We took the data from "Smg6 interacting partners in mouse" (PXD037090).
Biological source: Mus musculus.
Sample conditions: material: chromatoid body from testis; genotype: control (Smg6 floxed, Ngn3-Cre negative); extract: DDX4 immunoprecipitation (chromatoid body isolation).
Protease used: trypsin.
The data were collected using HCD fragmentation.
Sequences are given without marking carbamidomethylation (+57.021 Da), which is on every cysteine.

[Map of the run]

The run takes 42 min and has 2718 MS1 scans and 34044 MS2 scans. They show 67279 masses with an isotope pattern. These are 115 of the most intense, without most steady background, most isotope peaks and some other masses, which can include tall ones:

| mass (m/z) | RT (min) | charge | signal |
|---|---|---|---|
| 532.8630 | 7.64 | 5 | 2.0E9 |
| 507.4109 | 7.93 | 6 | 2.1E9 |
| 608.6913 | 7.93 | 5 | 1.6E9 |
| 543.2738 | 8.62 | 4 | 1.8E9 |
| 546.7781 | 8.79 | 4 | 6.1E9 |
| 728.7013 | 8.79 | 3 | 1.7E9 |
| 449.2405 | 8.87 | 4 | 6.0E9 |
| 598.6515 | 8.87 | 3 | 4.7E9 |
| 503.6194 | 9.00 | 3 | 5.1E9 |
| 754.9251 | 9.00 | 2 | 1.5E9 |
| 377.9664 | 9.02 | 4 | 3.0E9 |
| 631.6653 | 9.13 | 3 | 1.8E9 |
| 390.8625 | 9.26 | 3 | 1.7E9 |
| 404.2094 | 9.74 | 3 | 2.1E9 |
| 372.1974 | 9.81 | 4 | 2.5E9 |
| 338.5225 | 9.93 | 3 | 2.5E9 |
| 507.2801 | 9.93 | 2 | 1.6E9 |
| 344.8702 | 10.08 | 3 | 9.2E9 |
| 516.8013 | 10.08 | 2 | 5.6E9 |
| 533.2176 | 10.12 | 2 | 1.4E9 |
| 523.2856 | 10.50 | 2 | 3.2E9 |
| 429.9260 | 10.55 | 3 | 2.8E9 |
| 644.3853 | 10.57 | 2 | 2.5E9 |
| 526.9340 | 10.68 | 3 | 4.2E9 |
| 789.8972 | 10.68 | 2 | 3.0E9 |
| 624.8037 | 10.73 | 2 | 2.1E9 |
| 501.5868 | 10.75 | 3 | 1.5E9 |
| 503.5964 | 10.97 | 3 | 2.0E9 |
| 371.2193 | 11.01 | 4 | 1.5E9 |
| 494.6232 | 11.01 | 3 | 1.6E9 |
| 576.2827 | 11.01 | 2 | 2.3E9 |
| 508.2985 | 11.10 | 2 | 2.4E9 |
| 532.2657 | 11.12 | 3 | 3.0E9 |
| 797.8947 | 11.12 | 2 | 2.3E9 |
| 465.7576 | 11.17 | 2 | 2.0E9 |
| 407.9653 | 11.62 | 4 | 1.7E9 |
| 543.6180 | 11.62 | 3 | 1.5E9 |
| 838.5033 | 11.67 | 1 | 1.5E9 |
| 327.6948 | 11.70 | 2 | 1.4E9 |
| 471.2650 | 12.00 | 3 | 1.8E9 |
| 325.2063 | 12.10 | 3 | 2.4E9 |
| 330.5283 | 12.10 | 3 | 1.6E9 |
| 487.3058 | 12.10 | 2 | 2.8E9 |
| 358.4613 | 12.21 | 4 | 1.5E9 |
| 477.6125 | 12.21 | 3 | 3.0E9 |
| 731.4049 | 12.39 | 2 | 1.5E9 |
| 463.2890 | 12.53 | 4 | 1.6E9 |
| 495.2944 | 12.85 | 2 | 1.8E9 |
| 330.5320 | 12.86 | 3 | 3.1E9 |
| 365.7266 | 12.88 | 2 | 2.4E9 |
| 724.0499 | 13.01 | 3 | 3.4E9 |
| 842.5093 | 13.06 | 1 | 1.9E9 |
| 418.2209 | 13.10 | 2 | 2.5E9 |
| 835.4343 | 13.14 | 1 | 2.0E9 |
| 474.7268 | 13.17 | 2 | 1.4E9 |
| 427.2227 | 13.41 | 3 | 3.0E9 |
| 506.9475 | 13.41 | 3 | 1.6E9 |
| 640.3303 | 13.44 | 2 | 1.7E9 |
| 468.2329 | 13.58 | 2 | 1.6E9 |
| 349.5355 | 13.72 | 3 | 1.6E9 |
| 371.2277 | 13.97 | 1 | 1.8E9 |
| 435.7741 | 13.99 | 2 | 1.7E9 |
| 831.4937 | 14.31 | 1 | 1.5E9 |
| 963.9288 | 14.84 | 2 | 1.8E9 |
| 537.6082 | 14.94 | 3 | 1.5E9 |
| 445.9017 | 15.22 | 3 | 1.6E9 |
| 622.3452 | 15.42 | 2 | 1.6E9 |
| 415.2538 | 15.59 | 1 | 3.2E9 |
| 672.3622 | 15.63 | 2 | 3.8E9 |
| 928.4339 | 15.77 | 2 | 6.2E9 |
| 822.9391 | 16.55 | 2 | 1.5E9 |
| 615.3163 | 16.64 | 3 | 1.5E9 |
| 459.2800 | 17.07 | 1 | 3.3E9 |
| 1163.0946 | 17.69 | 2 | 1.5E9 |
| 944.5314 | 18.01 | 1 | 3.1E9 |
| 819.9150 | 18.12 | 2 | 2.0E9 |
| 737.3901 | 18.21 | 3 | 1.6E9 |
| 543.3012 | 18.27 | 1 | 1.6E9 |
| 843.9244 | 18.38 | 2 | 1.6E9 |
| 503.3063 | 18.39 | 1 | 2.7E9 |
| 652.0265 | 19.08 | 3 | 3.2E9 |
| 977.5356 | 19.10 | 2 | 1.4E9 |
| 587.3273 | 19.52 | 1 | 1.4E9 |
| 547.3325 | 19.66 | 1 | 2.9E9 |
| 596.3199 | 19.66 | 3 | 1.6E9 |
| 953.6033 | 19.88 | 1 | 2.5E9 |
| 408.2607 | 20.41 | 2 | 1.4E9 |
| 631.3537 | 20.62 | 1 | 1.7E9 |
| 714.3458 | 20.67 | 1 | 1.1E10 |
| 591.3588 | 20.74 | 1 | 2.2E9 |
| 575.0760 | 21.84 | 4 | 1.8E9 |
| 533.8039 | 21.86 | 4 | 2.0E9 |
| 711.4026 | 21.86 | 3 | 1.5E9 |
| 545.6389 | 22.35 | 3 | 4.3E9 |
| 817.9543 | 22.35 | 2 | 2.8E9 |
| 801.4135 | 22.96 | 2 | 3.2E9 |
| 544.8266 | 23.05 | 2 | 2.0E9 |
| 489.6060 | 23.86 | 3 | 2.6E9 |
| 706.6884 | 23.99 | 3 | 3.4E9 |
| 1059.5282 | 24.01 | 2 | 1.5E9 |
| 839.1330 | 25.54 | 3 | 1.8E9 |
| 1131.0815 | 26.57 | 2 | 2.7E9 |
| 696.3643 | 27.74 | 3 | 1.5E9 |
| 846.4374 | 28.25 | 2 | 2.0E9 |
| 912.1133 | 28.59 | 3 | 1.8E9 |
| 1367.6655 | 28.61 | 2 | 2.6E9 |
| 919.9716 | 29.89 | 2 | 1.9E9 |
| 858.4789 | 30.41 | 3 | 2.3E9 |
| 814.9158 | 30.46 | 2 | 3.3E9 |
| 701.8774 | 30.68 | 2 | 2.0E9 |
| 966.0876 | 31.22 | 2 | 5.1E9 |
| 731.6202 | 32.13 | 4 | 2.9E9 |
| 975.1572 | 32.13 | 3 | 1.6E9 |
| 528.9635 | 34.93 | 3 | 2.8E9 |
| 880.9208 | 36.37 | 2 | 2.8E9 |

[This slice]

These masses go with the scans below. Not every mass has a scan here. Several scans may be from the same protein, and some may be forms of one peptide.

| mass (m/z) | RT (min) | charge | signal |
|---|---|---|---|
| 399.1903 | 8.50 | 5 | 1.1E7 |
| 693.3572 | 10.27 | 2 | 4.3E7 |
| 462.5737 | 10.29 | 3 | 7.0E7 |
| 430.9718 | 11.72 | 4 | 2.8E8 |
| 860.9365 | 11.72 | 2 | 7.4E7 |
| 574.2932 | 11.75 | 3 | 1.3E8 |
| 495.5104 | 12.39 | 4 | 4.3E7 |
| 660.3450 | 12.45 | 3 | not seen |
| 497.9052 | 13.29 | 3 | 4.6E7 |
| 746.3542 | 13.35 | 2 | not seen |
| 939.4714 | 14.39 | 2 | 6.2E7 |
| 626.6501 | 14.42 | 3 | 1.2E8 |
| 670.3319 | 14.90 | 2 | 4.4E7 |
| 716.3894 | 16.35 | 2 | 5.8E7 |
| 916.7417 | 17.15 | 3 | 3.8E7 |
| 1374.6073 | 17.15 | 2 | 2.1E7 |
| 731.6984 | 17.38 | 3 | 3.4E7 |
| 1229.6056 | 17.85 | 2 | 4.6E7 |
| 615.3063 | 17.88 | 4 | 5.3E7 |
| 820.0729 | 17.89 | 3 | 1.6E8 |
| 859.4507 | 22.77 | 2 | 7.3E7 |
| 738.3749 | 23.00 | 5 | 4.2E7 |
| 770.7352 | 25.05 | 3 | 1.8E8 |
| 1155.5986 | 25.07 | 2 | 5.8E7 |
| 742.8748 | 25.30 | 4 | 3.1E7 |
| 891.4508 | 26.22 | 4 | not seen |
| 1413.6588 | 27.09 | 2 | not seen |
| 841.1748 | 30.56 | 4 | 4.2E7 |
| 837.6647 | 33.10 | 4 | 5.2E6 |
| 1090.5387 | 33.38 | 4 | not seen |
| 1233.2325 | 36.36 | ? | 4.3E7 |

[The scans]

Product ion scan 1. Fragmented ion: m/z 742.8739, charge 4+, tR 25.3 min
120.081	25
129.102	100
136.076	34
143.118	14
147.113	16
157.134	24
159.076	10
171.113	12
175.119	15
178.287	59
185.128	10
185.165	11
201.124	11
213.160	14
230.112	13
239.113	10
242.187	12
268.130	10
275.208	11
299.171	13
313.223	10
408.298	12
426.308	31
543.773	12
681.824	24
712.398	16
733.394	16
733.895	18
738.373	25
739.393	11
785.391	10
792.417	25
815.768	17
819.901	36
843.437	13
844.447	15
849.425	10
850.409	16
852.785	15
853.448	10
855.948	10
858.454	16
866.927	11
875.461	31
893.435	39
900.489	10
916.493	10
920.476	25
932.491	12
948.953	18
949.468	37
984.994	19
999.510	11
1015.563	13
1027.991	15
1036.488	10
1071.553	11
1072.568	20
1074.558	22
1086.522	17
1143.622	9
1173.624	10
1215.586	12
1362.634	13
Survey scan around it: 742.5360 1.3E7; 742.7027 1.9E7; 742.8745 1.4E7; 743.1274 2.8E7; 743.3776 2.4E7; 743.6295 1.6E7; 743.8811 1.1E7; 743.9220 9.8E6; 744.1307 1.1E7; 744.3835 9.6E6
Leading candidate: ALKLPSTGEGTQFYLFEHVDNAQQFK
Posterior probability: 0.99
From: Heme oxygenase 2 (Hmox2, O70252)
Identified fragments: y1 (147.113) | y7 (850.409) | y8 (949.468) | y9 (1086.522) | y9(2+) (543.773) | y10 (1215.586) | y11 (1362.634) | y11(2+) (681.824) | y12(2+) (738.373) | y13(2+) (819.901) | y14(2+) (893.435) | y17(2+) (1036.488) | b2 (185.128) | b3 (313.223) | b4 (426.308) | y1-H2O (129.102) | y15-NH3(2+) (948.953) | y17-NH3(2+) (1027.991) | b4-H2O (408.298) | a2 (157.134) | imm. F (120.081) | imm. Y (136.076)

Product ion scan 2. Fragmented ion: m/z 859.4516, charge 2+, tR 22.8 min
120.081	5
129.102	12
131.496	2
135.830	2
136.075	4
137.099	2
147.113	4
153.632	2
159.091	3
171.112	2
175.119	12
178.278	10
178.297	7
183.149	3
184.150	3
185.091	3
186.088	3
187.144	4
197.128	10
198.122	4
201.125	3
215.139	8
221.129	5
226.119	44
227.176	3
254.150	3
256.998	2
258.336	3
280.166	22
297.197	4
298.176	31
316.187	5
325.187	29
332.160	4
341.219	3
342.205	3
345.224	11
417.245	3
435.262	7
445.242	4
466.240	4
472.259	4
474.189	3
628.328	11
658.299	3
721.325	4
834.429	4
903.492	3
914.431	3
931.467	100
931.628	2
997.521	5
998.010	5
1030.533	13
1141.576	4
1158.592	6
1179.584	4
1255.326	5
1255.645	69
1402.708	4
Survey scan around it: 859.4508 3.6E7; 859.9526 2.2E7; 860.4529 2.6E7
Leading candidate: ITTFPQVPITCDAVR
Posterior probability: 0.99
From: Transcription elongation factor A protein 2 (Tcea2, Q9QVN7)
Identified fragments: y1 (175.119) | y3 (345.224) | y6 (721.325) | y8 (931.467) | y8(2+) (466.240) | y9 (1030.533) | y10 (1158.592) | y11 (1255.645) | y11(2+) (628.328) | y12 (1402.708) | b2 (215.139) | b3 (316.187) | y8-NH3 (914.431) | y10-NH3 (1141.576) | b2-H2O (197.128) | b3-H2O (298.176) | b4-H2O (445.242) | a2 (187.144) | int AV (171.112) | int PQ-CO (198.122) | int PQ (226.119) | int PQV (325.187) | int FPQV (472.259) | imm. F (120.081)

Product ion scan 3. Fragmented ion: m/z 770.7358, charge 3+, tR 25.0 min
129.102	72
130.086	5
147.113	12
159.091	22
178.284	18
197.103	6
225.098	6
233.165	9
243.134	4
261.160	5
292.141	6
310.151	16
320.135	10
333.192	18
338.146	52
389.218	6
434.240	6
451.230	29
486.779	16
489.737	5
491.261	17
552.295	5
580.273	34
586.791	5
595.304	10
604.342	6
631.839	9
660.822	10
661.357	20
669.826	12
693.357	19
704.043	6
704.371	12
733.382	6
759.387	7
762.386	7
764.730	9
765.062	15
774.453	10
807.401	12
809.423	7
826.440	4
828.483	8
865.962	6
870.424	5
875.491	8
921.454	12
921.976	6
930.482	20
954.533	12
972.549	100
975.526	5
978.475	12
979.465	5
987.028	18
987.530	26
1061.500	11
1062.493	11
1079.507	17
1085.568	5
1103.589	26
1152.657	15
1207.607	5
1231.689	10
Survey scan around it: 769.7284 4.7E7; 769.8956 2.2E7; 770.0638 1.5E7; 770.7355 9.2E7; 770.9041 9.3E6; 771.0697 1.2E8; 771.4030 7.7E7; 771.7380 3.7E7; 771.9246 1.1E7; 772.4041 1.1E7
Leading candidate: (ac)-ASHLELNNGTKMPTLGLGTWK
Posterior probability: 0.99
From: Aldo-keto reductase family 1 member B1 (Akr1b1, P45376)
Identified fragments: y1 (147.113) | y2 (333.192) | y3 (434.240) | y4 (491.261) | y5 (604.342) | y7 (774.453) | y8 (875.491) | y9 (972.549) | y9(2+) (486.779) | y10 (1103.589) | y10(2+) (552.295) | y11 (1231.689) | y15(2+) (809.423) | y16(2+) (865.962) | y17(2+) (930.482) | y18(2+) (987.028) | y19(3+) (704.043) | b3 (338.146) | b4 (451.230) | b5 (580.273) | b6 (693.357) | b7 (807.401) | b9 (978.475) | b9(2+) (489.737) | b10 (1079.507) | b11 (1207.607) | b12(2+) (669.826) | y1-H2O (129.102) | y1-NH3 (130.086) | y9-H2O (954.533) | y10-H2O (1085.568) | y17-NH3(2+) (921.976) | b3-H2O (320.135) | b10-H2O (1061.500) | b10-NH3 (1062.493) | b11-H2O(2+) (595.304) | b12-H2O(2+) (660.822) | a3 (310.151) | precursor-H2O(3+) (764.730) | precursor-NH3(3+) (765.062) | int SH-CO (197.103) | int SH (225.098) | int LE (243.134) | imm. W (159.091) | y19(3+) 13C (704.371) | y18(2+) 13C (987.530)

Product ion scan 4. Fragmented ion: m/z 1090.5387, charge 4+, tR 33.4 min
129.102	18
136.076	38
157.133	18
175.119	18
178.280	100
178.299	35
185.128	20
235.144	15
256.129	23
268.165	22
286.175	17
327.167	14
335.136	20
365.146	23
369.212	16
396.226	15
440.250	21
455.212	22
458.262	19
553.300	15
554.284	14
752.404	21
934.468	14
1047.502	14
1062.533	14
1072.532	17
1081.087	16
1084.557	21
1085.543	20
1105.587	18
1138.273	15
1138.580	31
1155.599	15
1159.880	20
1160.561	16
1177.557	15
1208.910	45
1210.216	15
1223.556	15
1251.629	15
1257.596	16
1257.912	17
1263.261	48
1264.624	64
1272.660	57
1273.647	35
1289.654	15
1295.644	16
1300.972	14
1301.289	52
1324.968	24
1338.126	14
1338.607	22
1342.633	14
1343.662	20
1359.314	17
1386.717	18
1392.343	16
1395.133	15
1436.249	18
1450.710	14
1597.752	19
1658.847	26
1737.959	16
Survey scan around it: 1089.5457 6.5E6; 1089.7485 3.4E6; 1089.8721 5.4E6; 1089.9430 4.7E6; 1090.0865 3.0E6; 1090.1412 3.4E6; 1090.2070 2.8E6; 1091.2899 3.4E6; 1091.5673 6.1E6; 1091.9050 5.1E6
Leading candidate: LATTALYFTYSALEEEMDRNKDHPAFAPLYFPTELHR selected as M+1
Posterior probability: 0.90
From: Heme oxygenase 2 (Hmox2, O70252)
Identified fragments: y1 (175.119) | y6 (752.404) | y8 (1062.533) | y10 (1272.660) | y14 (1658.847) | y22(2+) (1342.633) | y29(3+) (1159.880) | y30(3+) (1208.910) | y31(3+) (1263.261) | y32(3+) (1300.972) | b2 (185.128) | b3 (286.175) | b5 (458.262) | b20(2+) (1160.561) | b3-H2O (268.165) | b4-H2O (369.212) | b5-H2O (440.250) | a2 (157.133) | imm. Y (136.076)

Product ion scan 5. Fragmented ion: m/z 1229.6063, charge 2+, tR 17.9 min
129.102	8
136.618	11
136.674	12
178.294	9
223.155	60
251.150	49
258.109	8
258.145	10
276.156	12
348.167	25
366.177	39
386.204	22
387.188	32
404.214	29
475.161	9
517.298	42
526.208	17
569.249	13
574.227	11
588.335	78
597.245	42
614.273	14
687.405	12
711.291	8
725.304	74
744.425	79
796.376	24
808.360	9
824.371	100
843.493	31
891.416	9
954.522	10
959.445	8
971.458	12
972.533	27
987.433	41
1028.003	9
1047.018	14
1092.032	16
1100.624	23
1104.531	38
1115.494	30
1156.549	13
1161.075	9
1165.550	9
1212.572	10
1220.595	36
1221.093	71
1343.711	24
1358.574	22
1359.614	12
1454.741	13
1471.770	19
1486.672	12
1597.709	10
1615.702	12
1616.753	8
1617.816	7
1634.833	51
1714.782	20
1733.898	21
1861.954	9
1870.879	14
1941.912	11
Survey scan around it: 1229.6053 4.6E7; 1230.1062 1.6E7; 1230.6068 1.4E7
Leading candidate: HIDCAQVYQNEKEVGVALQEK
Posterior probability: 0.99
From: Aldo-keto reductase family 1 member B1 (Akr1b1, P45376)
Identified fragments: y2 (276.156) | y3 (404.214) | y4 (517.298) | y5 (588.335) | y6 (687.405) | y7 (744.425) | y8 (843.493) | y9 (972.533) | y10 (1100.624) | y12 (1343.711) | y13 (1471.770) | y14 (1634.833) | y15 (1733.898) | y16 (1861.954) | y18(2+) (1047.018) | y19(2+) (1104.531) | y20(2+) (1161.075) | b2 (251.150) | b3 (366.177) | b4 (526.208) | b5 (597.245) | b6 (725.304) | b7 (824.371) | b8 (987.433) | b9 (1115.494) | b11 (1358.574) | b12 (1486.672) | b13 (1615.702) | b13(2+) (808.360) | b14 (1714.782) | b16 (1870.879) | b17 (1941.912) | b17(2+) (971.458) | b18(2+) (1028.003) | b19(2+) (1092.032) | b20(2+) (1156.549) | y1-H2O (129.102) | y2-H2O (258.145) | y3-H2O (386.204) | y3-NH3 (387.188) | y9-H2O (954.522) | y13-NH3 (1454.741) | y14-NH3 (1617.816) | b3-H2O (348.167) | b13-H2O (1597.709) | a2 (223.155) | a5 (569.249) | a7 (796.376) | a8 (959.445) | precursor-H2O(2+) (1220.595) | precursor-NH3(2+) (1221.093) | int QE (258.109) | int DCAQ (475.161)

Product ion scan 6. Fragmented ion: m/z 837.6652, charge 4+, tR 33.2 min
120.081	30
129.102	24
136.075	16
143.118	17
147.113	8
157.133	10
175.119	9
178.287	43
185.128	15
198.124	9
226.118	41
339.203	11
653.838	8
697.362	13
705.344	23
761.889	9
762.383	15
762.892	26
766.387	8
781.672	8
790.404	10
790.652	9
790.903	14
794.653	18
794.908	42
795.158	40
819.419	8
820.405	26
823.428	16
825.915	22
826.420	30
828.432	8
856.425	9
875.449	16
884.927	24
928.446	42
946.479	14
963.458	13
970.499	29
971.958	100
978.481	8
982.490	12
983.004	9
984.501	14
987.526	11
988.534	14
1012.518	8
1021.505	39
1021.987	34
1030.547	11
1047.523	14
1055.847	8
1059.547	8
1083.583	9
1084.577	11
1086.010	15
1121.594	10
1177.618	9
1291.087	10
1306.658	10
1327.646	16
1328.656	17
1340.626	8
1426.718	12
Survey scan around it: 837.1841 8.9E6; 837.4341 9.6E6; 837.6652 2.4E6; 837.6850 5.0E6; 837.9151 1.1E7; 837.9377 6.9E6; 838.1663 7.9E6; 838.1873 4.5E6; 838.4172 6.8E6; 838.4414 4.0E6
Leading candidate: IAENLKVFDFEVSSEDMATLLSYNRNWR
Posterior probability: 0.90
From: Aldo-keto reductase family 1 member B1 (Akr1b1, P45376)
Identified fragments: y1 (175.119) | y11(2+) (697.362) | y12(2+) (762.892) | y13(2+) (820.405) | y14(2+) (884.927) | y15(2+) (928.446) | y16(2+) (971.958) | y17(2+) (1021.505) | y18(2+) (1086.010) | b2 (185.128) | b9 (1030.547) | b10 (1177.618) | b11 (1306.658) | b11(2+) (653.838) | b14(2+) (790.404) | y16-NH3(2+) (963.458) | a2 (157.133) | imm. F (120.081) | imm. Y (136.075) | b14(2+) 13C (790.903)
Likely co-fragmented peptide: GLPQLGTLGAGNHYAEIQVVDEIFNEYAAKK, 4+, precursor 837.18. Ions: y1 (147.113) | y7 (823.428) | y8 (970.499) | y9 (1083.583) | y11 (1327.646) | y12 (1426.718)

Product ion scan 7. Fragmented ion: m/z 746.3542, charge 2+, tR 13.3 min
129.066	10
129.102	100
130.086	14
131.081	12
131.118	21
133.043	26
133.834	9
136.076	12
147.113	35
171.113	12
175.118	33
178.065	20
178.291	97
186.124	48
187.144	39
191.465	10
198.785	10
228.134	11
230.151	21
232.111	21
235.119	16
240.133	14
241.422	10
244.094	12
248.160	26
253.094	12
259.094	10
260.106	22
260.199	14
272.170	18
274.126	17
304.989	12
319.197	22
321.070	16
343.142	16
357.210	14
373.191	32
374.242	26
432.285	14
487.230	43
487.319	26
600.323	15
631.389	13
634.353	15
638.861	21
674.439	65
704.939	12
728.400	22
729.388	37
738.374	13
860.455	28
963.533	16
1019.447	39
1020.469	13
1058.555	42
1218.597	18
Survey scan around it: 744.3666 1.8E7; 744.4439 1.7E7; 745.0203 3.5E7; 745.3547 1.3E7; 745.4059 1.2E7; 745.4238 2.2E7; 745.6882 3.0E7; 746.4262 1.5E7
Leading candidate: ICCPTPDMEKIK
Posterior probability: 0.90
From: Zona pellucida sperm-binding protein 3 receptor (Zp3r, Q60736)
Identified fragments: y1 (147.113) | y2 (260.199) | y7 (860.455) | y9 (1058.555) | y10 (1218.597) | b2 (274.126) | y1-H2O (129.102) | y1-NH3 (130.086) | imm. C(cam) (133.043)

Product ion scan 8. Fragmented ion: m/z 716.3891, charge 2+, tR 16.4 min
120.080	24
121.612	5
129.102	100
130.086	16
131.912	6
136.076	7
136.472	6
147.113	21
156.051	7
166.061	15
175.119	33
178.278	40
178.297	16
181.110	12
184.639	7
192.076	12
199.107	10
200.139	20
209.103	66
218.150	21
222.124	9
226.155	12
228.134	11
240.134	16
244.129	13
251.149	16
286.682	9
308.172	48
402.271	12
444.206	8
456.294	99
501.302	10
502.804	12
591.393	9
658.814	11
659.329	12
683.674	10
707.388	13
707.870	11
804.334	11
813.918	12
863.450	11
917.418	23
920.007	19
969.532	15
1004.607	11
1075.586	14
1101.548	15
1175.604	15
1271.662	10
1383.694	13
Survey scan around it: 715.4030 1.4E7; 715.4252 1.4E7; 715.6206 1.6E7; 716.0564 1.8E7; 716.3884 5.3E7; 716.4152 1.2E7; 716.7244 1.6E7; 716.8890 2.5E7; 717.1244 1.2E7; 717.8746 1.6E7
Leading candidate: KQSSDEELIALAK
Posterior probability: 0.99
From: Transcription elongation factor A protein 2 (Tcea2, Q9QVN7)
Identified fragments: y1 (147.113) | y2 (218.150) | y4 (402.271) | y11 (1175.604) | b7 (804.334) | b8 (917.418) | b10 (1101.548) | y1-H2O (129.102) | y1-NH3 (130.086) | y2-H2O (200.139) | b2-NH3 (240.134) | precursor-H2O(2+) (707.388) | precursor-NH3(2+) (707.870)

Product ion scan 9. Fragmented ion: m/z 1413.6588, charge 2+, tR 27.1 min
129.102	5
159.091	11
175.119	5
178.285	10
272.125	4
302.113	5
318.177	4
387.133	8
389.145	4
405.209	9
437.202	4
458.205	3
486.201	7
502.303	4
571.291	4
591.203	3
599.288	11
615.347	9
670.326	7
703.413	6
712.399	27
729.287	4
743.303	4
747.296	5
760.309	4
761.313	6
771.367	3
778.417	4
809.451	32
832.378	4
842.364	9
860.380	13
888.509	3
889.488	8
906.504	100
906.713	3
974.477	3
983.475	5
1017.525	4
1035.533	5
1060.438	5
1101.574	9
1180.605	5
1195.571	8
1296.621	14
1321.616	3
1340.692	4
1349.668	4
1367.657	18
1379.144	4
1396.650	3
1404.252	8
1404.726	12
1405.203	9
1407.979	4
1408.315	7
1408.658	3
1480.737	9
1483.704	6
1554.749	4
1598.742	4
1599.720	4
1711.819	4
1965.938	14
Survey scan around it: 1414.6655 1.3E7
Leading candidate: GVDWSDSLPECVIATCEPPPPISNGK selected as M+1
Posterior probability: 0.99
From: Zona pellucida sperm-binding protein 3 receptor (Zp3r, Q60736)
Identified fragments: y3 (318.177) | y4 (405.209) | y6 (615.347) | y7 (712.399) | y8 (809.451) | y9 (906.504) | y10 (1035.533) | y11 (1195.571) | y12 (1296.621) | y13 (1367.657) | y14 (1480.737) | y18 (1965.938) | y18(2+) (983.475) | b3 (272.125) | b4 (458.205) | b7 (747.296) | b8 (860.380) | y9-NH3 (889.488) | y10-H2O (1017.525) | y13-H2O (1349.668) | y18-H2O(2+) (974.477) | b7-H2O (729.287) | b8-H2O (842.364) | a2 (129.102) | a8 (832.378) | int DW (302.113) | int PEC (387.133) | int DWS (389.145) | int PECV (486.201) | int PPPPI (502.303) | int PECVI (599.288) | int PECVIA (670.326) | imm. W (159.091)

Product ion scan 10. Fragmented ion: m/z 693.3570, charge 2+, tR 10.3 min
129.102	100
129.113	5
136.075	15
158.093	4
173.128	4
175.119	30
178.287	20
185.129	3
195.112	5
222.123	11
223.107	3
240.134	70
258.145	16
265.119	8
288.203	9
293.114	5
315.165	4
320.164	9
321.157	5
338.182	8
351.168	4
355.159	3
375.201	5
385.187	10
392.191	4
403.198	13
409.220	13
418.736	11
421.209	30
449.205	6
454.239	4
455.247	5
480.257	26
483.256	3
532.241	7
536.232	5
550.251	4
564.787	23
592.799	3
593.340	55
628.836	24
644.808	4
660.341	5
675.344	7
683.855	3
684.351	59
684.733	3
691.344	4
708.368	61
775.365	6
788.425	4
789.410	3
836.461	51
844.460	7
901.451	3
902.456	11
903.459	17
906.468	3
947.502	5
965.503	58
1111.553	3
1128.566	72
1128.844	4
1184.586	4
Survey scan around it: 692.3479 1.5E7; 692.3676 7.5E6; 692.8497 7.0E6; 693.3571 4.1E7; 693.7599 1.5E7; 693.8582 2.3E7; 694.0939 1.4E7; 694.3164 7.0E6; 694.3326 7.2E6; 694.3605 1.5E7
Leading candidate: EKYEKDIAAYR
Posterior probability: 0.99
From: High mobility group protein B2 (Hmgb2, P30681) (or a close relative)
Identified fragments: y1 (175.119) | y2 (338.182) | y3 (409.220) | y4 (480.257) | y5 (593.340) | y6 (708.368) | y7 (836.461) | y7(2+) (418.736) | y8 (965.503) | y8(2+) (483.256) | y9 (1128.566) | y9(2+) (564.787) | y10(2+) (628.836) | b2 (258.145) | b3 (421.209) | b4 (550.251) | y1-NH3 (158.093) | y2-NH3 (321.157) | y3-NH3 (392.191) | y6-NH3 (691.344) | y8-H2O (947.502) | b2-H2O (240.134) | b3-H2O (403.198) | b4-H2O (532.241) | b5-H2O (660.341) | b6-H2O (775.365) | precursor-H2O(2+) (684.351) | int IA (185.129) | int YE-CO (265.119) | int YE (293.114) | int YEKD (536.232) | imm. R (129.113) | imm. Y (136.075)

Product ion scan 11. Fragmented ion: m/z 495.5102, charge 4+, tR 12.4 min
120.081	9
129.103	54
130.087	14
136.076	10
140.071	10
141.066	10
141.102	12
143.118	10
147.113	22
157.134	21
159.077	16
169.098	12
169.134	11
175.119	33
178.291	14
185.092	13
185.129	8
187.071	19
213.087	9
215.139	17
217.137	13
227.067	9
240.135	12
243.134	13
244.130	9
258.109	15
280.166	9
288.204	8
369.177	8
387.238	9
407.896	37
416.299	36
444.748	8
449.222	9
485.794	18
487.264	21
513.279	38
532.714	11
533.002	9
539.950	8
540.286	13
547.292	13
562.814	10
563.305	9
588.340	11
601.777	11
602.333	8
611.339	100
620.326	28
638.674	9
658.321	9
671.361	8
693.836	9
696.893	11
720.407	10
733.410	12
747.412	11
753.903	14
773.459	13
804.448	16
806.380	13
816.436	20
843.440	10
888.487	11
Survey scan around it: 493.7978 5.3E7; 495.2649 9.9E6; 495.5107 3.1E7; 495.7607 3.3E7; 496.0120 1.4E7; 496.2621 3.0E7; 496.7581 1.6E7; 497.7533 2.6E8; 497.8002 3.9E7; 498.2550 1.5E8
Leading candidate: ETLEDGLPVHDGKGDIRK
Posterior probability: 0.99
From: Heme oxygenase 2 (Hmox2, O70252)
Identified fragments: y1 (147.113) | y3 (416.299) | y5 (588.340) | y7 (773.459) | y7(2+) (387.238) | y8 (888.487) | y8(2+) (444.748) | y9(2+) (513.279) | y10(2+) (562.814) | y11(2+) (611.339) | y11(3+) (407.896) | y14(2+) (753.903) | y1-H2O (129.103) | y1-NH3 (130.087) | y11-H2O(2+) (602.333) | b2-H2O (213.087)

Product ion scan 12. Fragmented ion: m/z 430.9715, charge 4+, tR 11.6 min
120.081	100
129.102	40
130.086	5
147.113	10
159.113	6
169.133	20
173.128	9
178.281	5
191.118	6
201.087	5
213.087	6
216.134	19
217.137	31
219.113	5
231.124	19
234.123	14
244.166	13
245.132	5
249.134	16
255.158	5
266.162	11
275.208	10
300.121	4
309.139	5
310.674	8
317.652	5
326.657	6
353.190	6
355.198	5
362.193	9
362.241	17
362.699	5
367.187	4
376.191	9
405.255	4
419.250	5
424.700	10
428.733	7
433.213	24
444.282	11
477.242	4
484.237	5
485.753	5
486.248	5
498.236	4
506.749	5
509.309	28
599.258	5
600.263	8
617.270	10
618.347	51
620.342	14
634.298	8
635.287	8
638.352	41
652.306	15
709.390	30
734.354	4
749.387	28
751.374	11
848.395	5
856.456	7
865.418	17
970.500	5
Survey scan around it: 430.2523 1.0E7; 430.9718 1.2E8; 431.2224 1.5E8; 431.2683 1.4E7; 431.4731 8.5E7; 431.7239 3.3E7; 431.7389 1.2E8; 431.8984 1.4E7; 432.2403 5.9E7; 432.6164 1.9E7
Leading candidate: KHPDSSVNFAEFSKK
Posterior probability: 0.99
From: High mobility group protein B2 (Hmgb2, P30681)
Identified fragments: y1 (147.113) | y2 (275.208) | y3 (362.241) | y4 (509.309) | y4(2+) (255.158) | y5 (638.352) | y6 (709.390) | y6(2+) (355.198) | y7 (856.456) | y7(2+) (428.733) | y8 (970.500) | y8(2+) (485.753) | b2 (266.162) | b6 (652.306) | b6(2+) (326.657) | b7 (751.374) | b7(2+) (376.191) | b8 (865.418) | b8(2+) (433.213) | b9(2+) (506.749) | y1-H2O (129.102) | y1-NH3 (130.086) | y5-H2O (620.342) | y5-H2O(2+) (310.674) | y8-NH3(2+) (477.242) | b2-NH3 (249.134) | b6-H2O (634.298) | b6-H2O(2+) (317.652) | b7-NH3 (734.354) | b7-H2O(2+) (367.187) | b8-NH3 (848.395) | b8-NH3(2+) (424.700) | b9-NH3(2+) (498.236) | int FA-CO (191.118) | int AE (201.087) | int PD (213.087) | int SK (216.134) | int FA (219.113) | int PDS (300.121) | int PDSSVN (600.263) | imm. F (120.081)

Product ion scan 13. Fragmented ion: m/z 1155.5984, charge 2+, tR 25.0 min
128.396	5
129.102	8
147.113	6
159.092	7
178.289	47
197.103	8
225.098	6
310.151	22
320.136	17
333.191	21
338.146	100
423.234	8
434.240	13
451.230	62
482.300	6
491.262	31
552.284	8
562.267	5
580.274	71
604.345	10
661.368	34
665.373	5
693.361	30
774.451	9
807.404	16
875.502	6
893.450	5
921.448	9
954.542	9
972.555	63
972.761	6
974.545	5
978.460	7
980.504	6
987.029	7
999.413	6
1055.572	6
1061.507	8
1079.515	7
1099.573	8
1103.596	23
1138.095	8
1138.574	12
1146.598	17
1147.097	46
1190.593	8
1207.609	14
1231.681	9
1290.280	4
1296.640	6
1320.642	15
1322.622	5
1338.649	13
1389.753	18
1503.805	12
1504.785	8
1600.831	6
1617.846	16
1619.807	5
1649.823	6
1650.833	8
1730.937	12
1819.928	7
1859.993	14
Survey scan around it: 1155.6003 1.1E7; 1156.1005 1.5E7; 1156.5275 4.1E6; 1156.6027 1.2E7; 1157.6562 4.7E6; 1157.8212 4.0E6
Same neutral mass as scan 3, at another charge and at about the same time. Shared peaks include that scan's y4, y5, y7, y8, y9, y10, y11 and y18(2+).
Leading candidate: (ac)-ASHLELNNGTKMPTLGLGTWK
Posterior probability: 0.99
From: Aldo-keto reductase family 1 member B1 (Akr1b1, P45376)
Identified fragments: y1 (147.113) | y2 (333.191) | y3 (434.240) | y4 (491.262) | y5 (604.345) | y6 (661.368) | y7 (774.451) | y8 (875.502) | y9 (972.555) | y10 (1103.596) | y11 (1231.681) | y13 (1389.753) | y14 (1503.805) | y15 (1617.846) | y16 (1730.937) | y17 (1859.993) | y18(2+) (987.029) | y19(2+) (1055.572) | b3 (338.146) | b4 (451.230) | b5 (580.274) | b6 (693.361) | b7 (807.404) | b8 (921.448) | b9 (978.460) | b10 (1079.515) | b11 (1207.609) | b12 (1338.649) | b15 (1649.823) | b17 (1819.928) | y1-H2O (129.102) | y9-H2O (954.542) | y15-NH3 (1600.831) | b3-H2O (320.136) | b5-H2O (562.267) | b10-H2O (1061.507) | b11-NH3 (1190.593) | b12-H2O (1320.642) | b19-H2O(2+) (980.504) | a3 (310.151) | a4 (423.234) | a8 (893.450) | precursor-H2O(2+) (1146.598) | precursor-NH3(2+) (1147.097) | int SH-CO (197.103) | int SH (225.098) | int PTLGL (482.300) | imm. W (159.092) | b15 13C (1650.833)

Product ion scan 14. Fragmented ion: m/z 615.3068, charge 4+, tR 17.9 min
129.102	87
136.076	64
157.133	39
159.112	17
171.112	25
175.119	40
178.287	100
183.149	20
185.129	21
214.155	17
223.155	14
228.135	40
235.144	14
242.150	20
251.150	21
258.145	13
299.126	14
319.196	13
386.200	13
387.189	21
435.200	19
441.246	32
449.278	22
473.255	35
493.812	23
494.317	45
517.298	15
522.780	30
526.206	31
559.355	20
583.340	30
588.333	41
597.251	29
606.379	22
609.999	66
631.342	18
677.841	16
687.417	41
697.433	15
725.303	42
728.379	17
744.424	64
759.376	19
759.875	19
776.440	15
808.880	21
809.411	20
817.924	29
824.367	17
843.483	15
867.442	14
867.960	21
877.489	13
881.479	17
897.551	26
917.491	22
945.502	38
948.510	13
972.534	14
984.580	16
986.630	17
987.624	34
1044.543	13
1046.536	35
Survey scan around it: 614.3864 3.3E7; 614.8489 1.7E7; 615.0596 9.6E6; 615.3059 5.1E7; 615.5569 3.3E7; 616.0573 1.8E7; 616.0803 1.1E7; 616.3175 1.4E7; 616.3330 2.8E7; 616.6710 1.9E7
Same neutral mass as scan 5, at another charge and at about the same time. Recurring here: scan 5's b5, b6, b7, y4, y5, y7, y8 and y9.
Leading candidate: HIDCAQVYQNEKEVGVALQEK
Posterior probability: 0.99
From: Aldo-keto reductase family 1 member B1 (Akr1b1, P45376)
Identified fragments: y4 (517.298) | y5 (588.333) | y7 (744.424) | y8 (843.483) | y9 (972.534) | y14(2+) (817.924) | y15(2+) (867.442) | b2 (251.150) | b4 (526.206) | b5 (597.251) | b5(2+) (299.126) | b6 (725.303) | b7 (824.367) | y1-H2O (129.102) | y2-H2O (258.145) | y3-H2O (386.200) | y3-NH3 (387.189) | y14-NH3(2+) (809.411) | a2 (223.155) | int GVA (228.135) | imm. Y (136.076)

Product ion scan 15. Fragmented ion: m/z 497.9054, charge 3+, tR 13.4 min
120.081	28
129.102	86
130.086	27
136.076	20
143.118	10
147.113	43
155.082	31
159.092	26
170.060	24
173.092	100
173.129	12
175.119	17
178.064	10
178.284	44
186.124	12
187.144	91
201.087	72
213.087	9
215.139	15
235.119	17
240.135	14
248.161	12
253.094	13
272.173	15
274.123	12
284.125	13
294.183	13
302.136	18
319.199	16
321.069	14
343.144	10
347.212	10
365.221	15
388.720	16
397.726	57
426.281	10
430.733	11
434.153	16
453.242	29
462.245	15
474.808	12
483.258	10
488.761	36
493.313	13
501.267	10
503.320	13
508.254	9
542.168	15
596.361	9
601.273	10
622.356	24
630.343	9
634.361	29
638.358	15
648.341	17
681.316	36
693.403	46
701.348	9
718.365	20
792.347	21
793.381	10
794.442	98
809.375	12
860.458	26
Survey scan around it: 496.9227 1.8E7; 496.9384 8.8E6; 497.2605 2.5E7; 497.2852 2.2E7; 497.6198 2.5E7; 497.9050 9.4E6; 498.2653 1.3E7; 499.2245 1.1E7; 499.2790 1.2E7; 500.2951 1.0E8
The same neutral mass as scan 7, in a different charge state and at about the same time. The peaks in common include scan 7's b2, y1 and y7.
Leading candidate: ICCPTPDMEKIK
Posterior probability: 0.90
From: Zona pellucida sperm-binding protein 3 receptor (Zp3r, Q60736)
Identified fragments: y1 (147.113) | y7 (860.458) | y7(2+) (430.733) | b2 (274.123) | b3 (434.153) | y1-H2O (129.102) | y1-NH3 (130.086)

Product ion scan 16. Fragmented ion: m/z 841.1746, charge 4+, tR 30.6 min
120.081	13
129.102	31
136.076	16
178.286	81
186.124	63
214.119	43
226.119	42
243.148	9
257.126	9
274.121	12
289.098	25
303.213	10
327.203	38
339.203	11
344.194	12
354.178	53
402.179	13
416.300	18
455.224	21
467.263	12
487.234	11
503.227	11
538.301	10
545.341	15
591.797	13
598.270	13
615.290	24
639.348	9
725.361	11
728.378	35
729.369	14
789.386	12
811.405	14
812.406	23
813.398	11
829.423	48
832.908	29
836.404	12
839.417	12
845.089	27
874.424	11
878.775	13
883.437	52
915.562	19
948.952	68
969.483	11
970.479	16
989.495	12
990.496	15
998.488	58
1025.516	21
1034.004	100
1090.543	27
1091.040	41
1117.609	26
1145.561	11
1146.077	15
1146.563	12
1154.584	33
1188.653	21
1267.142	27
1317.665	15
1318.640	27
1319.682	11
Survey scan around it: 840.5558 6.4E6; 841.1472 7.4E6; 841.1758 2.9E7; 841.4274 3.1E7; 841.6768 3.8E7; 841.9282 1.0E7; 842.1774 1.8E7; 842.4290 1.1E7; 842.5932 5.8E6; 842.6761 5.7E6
Leading candidate: NVLCGAITPQQIAVMTSEEMASDELKEIRK
Posterior probability: 0.99
From: Transcription elongation factor A protein 2 (Tcea2, Q9QVN7)
Identified fragments: y2 (303.213) | y3 (416.300) | y4 (545.341) | y7 (915.562) | y9 (1117.609) | y10 (1188.653) | y11 (1319.682) | y13(2+) (789.386) | y14(2+) (832.908) | y15(2+) (883.437) | y16(2+) (948.952) | y17(2+) (998.488) | y18(2+) (1034.004) | y19(2+) (1090.543) | y20(2+) (1154.584) | y22(2+) (1267.142) | y22(3+) (845.089) | y23(2+) (1317.665) | y23(3+) (878.775) | b2 (214.119) | b3 (327.203) | b4 (487.234) | b6 (615.290) | b7 (728.378) | b8 (829.423) | y1-H2O (129.102) | y15-H2O(2+) (874.424) | y17-H2O(2+) (989.495) | y20-H2O(2+) (1145.561) | y20-NH3(2+) (1146.077) | b6-NH3 (598.270) | b8-H2O (811.405) | b8-NH3 (812.406) | a2 (186.124) | int PQ (226.119) | int QQ (257.126) | int LC (274.121) | int CGA (289.098) | int PQQ (354.178) | int LCGA (402.179) | int TPQQ (455.224) | int PQQI (467.263) | int PQQIA (538.301) | y19(2+) 13C (1091.040)

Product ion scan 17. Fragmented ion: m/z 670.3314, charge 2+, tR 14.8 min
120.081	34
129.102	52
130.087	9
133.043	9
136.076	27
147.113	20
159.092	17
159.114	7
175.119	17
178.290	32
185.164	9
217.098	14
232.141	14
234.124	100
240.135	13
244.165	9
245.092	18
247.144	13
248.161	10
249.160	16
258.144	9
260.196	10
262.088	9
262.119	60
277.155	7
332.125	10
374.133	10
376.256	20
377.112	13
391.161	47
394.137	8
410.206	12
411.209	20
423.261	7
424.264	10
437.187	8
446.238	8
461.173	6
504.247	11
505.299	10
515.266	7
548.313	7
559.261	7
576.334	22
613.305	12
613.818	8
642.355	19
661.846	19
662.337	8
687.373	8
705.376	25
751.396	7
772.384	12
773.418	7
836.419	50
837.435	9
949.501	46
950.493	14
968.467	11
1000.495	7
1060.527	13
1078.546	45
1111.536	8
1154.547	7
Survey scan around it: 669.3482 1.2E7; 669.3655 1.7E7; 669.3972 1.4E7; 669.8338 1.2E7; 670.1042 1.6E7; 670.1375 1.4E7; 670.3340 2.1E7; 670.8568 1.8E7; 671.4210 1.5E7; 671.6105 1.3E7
Leading candidate: NFELMEAEKTK
Posterior probability: 0.99
From: Erlin-1 (Erlin1, Q91X78)
Identified fragments: y1 (147.113) | y2 (248.161) | y3 (376.256) | y4 (505.299) | y5 (576.334) | y6 (705.376) | y7 (836.419) | y8 (949.501) | y9 (1078.546) | y10(2+) (613.305) | b2 (262.119) | b3 (391.161) | b4 (504.247) | y1-H2O (129.102) | y1-NH3 (130.087) | y6-H2O (687.373) | y9-H2O (1060.527) | b2-NH3 (245.092) | b3-NH3 (374.133) | a2 (234.124) | int EK-H2O (240.135) | int EK (258.144) | int MEA (332.125) | int MEAE (461.173) | imm. F (120.081)

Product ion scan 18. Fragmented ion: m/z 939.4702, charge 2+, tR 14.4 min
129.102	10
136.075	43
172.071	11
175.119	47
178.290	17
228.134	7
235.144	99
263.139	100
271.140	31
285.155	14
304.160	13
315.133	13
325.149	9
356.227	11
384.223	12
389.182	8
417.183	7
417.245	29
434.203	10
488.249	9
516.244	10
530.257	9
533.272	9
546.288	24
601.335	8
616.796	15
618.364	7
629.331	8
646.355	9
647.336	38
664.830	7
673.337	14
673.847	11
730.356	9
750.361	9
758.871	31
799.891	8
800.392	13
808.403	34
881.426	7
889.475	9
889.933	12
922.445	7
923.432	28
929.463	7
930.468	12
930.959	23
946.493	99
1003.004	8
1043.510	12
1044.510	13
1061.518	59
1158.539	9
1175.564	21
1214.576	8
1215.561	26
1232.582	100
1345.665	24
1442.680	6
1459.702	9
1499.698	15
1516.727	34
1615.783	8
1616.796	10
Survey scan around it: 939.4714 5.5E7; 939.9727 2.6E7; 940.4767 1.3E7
Leading candidate: VYVGNLGNN(deam)GNKTELER
Posterior probability: 0.99
From: Serine/arginine-rich splicing factor 3 (Srsf3, P84104)
Identified fragments: y1 (175.119) | y2 (304.160) | y3 (417.245) | y4 (546.288) | y5 (647.336) | y7 (889.475) | y8 (946.493) | y9 (1061.518) | y10 (1175.564) | y11 (1232.582) | y11(2+) (616.796) | y12 (1345.665) | y12(2+) (673.337) | y13 (1459.702) | y13(2+) (730.356) | y14 (1516.727) | y14(2+) (758.871) | y15 (1615.783) | y15(2+) (808.403) | y16(2+) (889.933) | b2 (263.139) | b5 (533.272) | b6 (646.355) | y8-NH3 (929.463) | y9-H2O (1043.510) | y10-NH3 (1158.539) | y11-NH3 (1215.561) | y12-NH3(2+) (664.830) | y13-NH3 (1442.680) | y14-NH3 (1499.698) | y14-NH3(2+) (750.361) | y15-NH3(2+) (799.891) | y16-NH3(2+) (881.426) | b5-NH3 (516.244) | b6-NH3 (629.331) | b8-NH3 (800.392) | b12-NH3 (1214.576) | a2 (235.144) | precursor-H2O(2+) (930.468) | precursor-NH3(2+) (930.959) | int GN (172.071) | int NL (228.134) | int VGN (271.140) | int GNL (285.155) | int VGNL (384.223) | int YVGN (434.203) | imm. Y (136.075) | y9-H2O 13C (1044.510) | y15 13C (1616.796)

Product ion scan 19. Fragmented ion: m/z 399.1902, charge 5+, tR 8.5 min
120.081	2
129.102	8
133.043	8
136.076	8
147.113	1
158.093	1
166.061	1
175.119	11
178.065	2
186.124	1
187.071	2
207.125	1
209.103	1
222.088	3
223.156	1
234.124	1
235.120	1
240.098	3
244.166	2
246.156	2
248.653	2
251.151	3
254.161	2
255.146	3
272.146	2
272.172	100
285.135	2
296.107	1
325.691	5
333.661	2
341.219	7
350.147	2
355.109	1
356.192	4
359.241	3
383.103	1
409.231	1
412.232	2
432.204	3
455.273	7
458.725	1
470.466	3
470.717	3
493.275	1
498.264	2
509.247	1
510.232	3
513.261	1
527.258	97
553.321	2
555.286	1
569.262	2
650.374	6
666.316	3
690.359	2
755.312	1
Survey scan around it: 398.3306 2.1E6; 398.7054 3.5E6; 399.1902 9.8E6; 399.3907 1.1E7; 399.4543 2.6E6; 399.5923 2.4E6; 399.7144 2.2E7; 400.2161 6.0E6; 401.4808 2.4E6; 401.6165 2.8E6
Leading candidate: LHAQYRPYHCPHCPR
Posterior probability: 0.90
From: Zinc finger protein 646 (Zfp646, Q6NV66)
Identified fragments: y1 (175.119) | y2 (272.172) | y3 (432.204) | y4 (569.262) | y4(2+) (285.135) | y5 (666.316) | y5(2+) (333.661) | b2 (251.151) | y1-NH3 (158.093) | y2-H2O (254.161) | y2-NH3 (255.146) | a2 (223.156) | int PH-CO (207.125) | int HA (209.103) | int PH (235.120) | imm. C(cam) (133.043) | imm. Y (136.076)

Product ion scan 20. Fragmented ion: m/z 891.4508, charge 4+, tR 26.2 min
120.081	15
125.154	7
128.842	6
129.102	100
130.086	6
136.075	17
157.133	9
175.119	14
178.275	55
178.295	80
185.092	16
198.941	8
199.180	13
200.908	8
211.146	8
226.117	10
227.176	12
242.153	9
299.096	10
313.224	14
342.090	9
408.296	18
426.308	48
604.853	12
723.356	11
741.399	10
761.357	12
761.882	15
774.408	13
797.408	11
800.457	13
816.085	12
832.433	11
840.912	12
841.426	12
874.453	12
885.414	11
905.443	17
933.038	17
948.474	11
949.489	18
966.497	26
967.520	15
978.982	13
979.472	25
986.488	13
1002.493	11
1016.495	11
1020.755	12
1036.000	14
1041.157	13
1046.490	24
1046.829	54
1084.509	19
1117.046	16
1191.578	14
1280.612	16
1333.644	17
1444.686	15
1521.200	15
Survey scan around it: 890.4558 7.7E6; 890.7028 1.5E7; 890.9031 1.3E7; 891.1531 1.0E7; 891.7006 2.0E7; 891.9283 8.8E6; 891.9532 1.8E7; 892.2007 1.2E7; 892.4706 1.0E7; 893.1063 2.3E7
Relative to scan 1, the neutral mass is about 594.31 Da heavier. Shared peaks include scan 1's b3 and b4. Shifted by that mass, divided by the ion's charge: that scan's y7 to 1444.686 (y11 here), y9(2+) to 840.912 (y13(2+) here), y11(2+) to 978.982 (y15(2+) here), y13(2+) to 1117.046 (y17(2+) here), y17(2+) to 1333.644 (y21(2+) here).
Leading candidate: ALKLPSTGEGTQFYLFEHVDNAQQFKQFYR
Posterior probability: 0.90
From: Heme oxygenase 2 (Hmox2, O70252)
Identified fragments: y1 (175.119) | y5 (741.399) | y11 (1444.686) | y13(2+) (840.912) | y14(2+) (905.443) | y15(2+) (978.982) | y17(2+) (1117.046) | y21(2+) (1333.644) | y26(3+) (1046.490) | b3 (313.224) | b4 (426.308) | b4-H2O (408.296) | a2 (157.133) | imm. F (120.081) | imm. Y (136.075) | y26(3+) 13C (1046.829)

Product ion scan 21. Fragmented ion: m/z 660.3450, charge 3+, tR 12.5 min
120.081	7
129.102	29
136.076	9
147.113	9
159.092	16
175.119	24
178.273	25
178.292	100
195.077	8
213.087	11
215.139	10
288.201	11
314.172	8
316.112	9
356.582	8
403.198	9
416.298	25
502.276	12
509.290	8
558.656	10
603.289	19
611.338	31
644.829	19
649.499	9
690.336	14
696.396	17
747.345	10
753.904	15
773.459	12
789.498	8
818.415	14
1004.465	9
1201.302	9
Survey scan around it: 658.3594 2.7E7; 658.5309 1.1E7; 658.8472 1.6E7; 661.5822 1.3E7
The same neutral mass as scan 11, at another charge and at about the same time. Shared peaks include that scan's y1, y3, y7, y11(2+) and y14(2+).
Leading candidate: ETLEDGLPVHDGKGDIRK
Posterior probability: 0.90
From: Heme oxygenase 2 (Hmox2, O70252)
Identified fragments: y1 (147.113) | y3 (416.298) | y7 (773.459) | y11(2+) (611.338) | y13(2+) (696.396) | y14(2+) (753.904) | y15(2+) (818.415) | y1-H2O (129.102) | b2-H2O (213.087)

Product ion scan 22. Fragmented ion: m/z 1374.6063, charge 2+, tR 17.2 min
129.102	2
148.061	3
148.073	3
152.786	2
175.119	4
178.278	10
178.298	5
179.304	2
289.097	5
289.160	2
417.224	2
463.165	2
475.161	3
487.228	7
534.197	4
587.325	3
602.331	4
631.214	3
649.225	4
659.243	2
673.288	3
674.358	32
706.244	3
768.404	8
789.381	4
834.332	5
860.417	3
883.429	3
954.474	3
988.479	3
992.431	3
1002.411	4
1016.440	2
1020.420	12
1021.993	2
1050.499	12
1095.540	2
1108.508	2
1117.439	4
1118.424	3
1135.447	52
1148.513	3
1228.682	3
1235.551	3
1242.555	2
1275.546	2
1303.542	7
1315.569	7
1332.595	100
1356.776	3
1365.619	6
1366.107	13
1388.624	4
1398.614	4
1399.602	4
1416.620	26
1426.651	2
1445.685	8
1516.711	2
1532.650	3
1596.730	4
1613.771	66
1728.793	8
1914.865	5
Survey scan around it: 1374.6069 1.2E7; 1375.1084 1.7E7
Leading candidate: SSCQADGKWDPAIPSCQADSGLQNR
Posterior probability: 0.99
From: Zona pellucida sperm-binding protein 3 receptor (Zp3r, Q60736)
Identified fragments: y1 (175.119) | y2 (289.160) | y3 (417.224) | y5 (587.325) | y6 (674.358) | y7 (789.381) | y8 (860.417) | y9 (988.479) | y10 (1148.513) | y11 (1235.551) | y12 (1332.595) | y13 (1445.685) | y14 (1516.711) | y15 (1613.771) | y16 (1728.793) | y17 (1914.865) | y18(2+) (1021.993) | y19(2+) (1050.499) | b4 (463.165) | b5 (534.197) | b6 (649.225) | b7 (706.244) | b8 (834.332) | b9 (1020.420) | b10 (1135.447) | b12 (1303.542) | b13 (1416.620) | y12-NH3 (1315.569) | y15-NH3 (1596.730) | b6-H2O (631.214) | b9-H2O (1002.411) | b10-H2O (1117.439) | b10-NH3 (1118.424) | b13-H2O (1398.614) | b13-NH3 (1399.602) | a9 (992.431) | a12 (1275.546) | a13 (1388.624) | precursor-H2O(2+) (1365.619) | precursor-NH3(2+) (1366.107) | int CQ (289.097) | int CQAD (475.161) | int DGKW (487.228) | int PSCQAD (659.243)

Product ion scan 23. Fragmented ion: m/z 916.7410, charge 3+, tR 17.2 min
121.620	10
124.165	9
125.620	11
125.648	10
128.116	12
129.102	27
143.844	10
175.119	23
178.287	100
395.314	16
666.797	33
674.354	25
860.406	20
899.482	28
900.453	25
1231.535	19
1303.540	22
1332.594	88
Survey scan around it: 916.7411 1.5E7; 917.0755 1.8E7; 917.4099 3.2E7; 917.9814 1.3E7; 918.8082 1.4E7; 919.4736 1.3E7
The same neutral mass as scan 22, at another charge and at about the same time. Recurring here: scan 22's b12, y1, y6, y8 and y12.
Leading candidate: SSCQADGKWDPAIPSCQADSGLQNR
Posterior probability: 0.60
Alternatives: something else, 0.40
From: Zona pellucida sperm-binding protein 3 receptor (Zp3r, Q60736), if the peptide is right
Identified fragments: y1 (175.119) | y6 (674.354) | y8 (860.406) | y12 (1332.594) | y12(2+) (666.797) | b12 (1303.540)

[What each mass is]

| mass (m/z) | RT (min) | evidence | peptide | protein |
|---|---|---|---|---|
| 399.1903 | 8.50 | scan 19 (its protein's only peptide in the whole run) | LHAQYRPYHCPHCPR | Zfp646 (rests on one peptide) |
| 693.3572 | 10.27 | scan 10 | EKYEKDIAAYR | Hmgb2 (or a close relative) |
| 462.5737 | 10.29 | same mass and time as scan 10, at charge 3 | EKYEKDIAAYR | Hmgb2 (or a close relative) |
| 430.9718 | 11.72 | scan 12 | KHPDSSVNFAEFSKK | Hmgb2 |
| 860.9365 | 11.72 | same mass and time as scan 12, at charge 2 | KHPDSSVNFAEFSKK | Hmgb2 |
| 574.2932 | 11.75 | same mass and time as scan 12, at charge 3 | KHPDSSVNFAEFSKK | Hmgb2 |
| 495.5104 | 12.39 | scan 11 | ETLEDGLPVHDGKGDIRK | Hmox2 |
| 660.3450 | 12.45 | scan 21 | ETLEDGLPVHDGKGDIRK | Hmox2 |
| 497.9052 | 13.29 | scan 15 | ICCPTPDMEKIK | Zp3r |
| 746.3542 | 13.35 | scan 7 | ICCPTPDMEKIK | Zp3r |
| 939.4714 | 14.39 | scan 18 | VYVGNLGNN(deam)GNKTELER | Srsf3 |
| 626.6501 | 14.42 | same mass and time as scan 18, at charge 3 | VYVGNLGNN(deam)GNKTELER | Srsf3 |
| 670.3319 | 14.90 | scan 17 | NFELMEAEKTK | Erlin1 |
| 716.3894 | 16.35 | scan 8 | KQSSDEELIALAK | Tcea2 |
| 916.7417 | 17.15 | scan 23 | SSCQADGKWDPAIPSCQADSGLQNR (uncertain) | Zp3r, if the peptide is right |
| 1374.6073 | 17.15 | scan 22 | SSCQADGKWDPAIPSCQADSGLQNR | Zp3r |
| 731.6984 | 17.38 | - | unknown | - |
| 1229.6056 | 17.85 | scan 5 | HIDCAQVYQNEKEVGVALQEK | Akr1b1 |
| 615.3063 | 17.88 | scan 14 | HIDCAQVYQNEKEVGVALQEK | Akr1b1 |
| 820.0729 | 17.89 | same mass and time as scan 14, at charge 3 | HIDCAQVYQNEKEVGVALQEK | Akr1b1 |
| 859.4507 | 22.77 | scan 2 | ITTFPQVPITCDAVR | Tcea2 |
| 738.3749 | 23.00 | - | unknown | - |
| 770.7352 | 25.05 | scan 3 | (ac)-ASHLELNNGTKMPTLGLGTWK | Akr1b1 |
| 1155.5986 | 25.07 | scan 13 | (ac)-ASHLELNNGTKMPTLGLGTWK | Akr1b1 |
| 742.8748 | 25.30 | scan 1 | ALKLPSTGEGTQFYLFEHVDNAQQFK | Hmox2 |
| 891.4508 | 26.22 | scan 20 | ALKLPSTGEGTQFYLFEHVDNAQQFKQFYR | Hmox2 |
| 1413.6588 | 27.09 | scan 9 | GVDWSDSLPECVIATCEPPPPISNGK selected as M+1 | Zp3r |
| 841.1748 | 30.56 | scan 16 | NVLCGAITPQQIAVMTSEEMASDELKEIRK | Tcea2 |
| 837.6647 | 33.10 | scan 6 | IAENLKVFDFEVSSEDMATLLSYNRNWR | Akr1b1 |
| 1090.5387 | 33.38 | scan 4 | LATTALYFTYSALEEEMDRNKDHPAFAPLYFPTELHR selected as M+1 | Hmox2 |
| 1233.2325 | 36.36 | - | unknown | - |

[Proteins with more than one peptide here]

- Scans 1, 4, 11, 20 and 21: 4 peptides of Heme oxygenase 2 (Hmox2, O70252). These scans cover residues 68-104, 173-202 and 246-263 of its 315 residues.
- Scans 2, 8 and 16: 3 peptides of Transcription elongation factor A protein 2 (Tcea2, Q9QVN7). These scans cover residues 57-69, 125-139 and 207-236 of its 299 residues.
- Scans 3, 5, 6, 13 and 14: 3 peptides of Aldo-keto reductase family 1 member B1 (Akr1b1, P45376). These scans cover residues 2-22, 42-62 and 270-297 of its 316 residues.
- Scans 7, 9, 15 and 22: 3 peptides of Zona pellucida sperm-binding protein 3 receptor (Zp3r, Q60736). These scans cover residues 143-168, 348-359 and 396-420 of its 579 residues. Scan 23 may belong here too.
- Scans 10 and 12: 2 peptides of High mobility group protein B2 (Hmgb2, P30681). These scans cover residues 30-44 and 153-163 of its 210 residues. 1 of the peptides could also come from a close relative.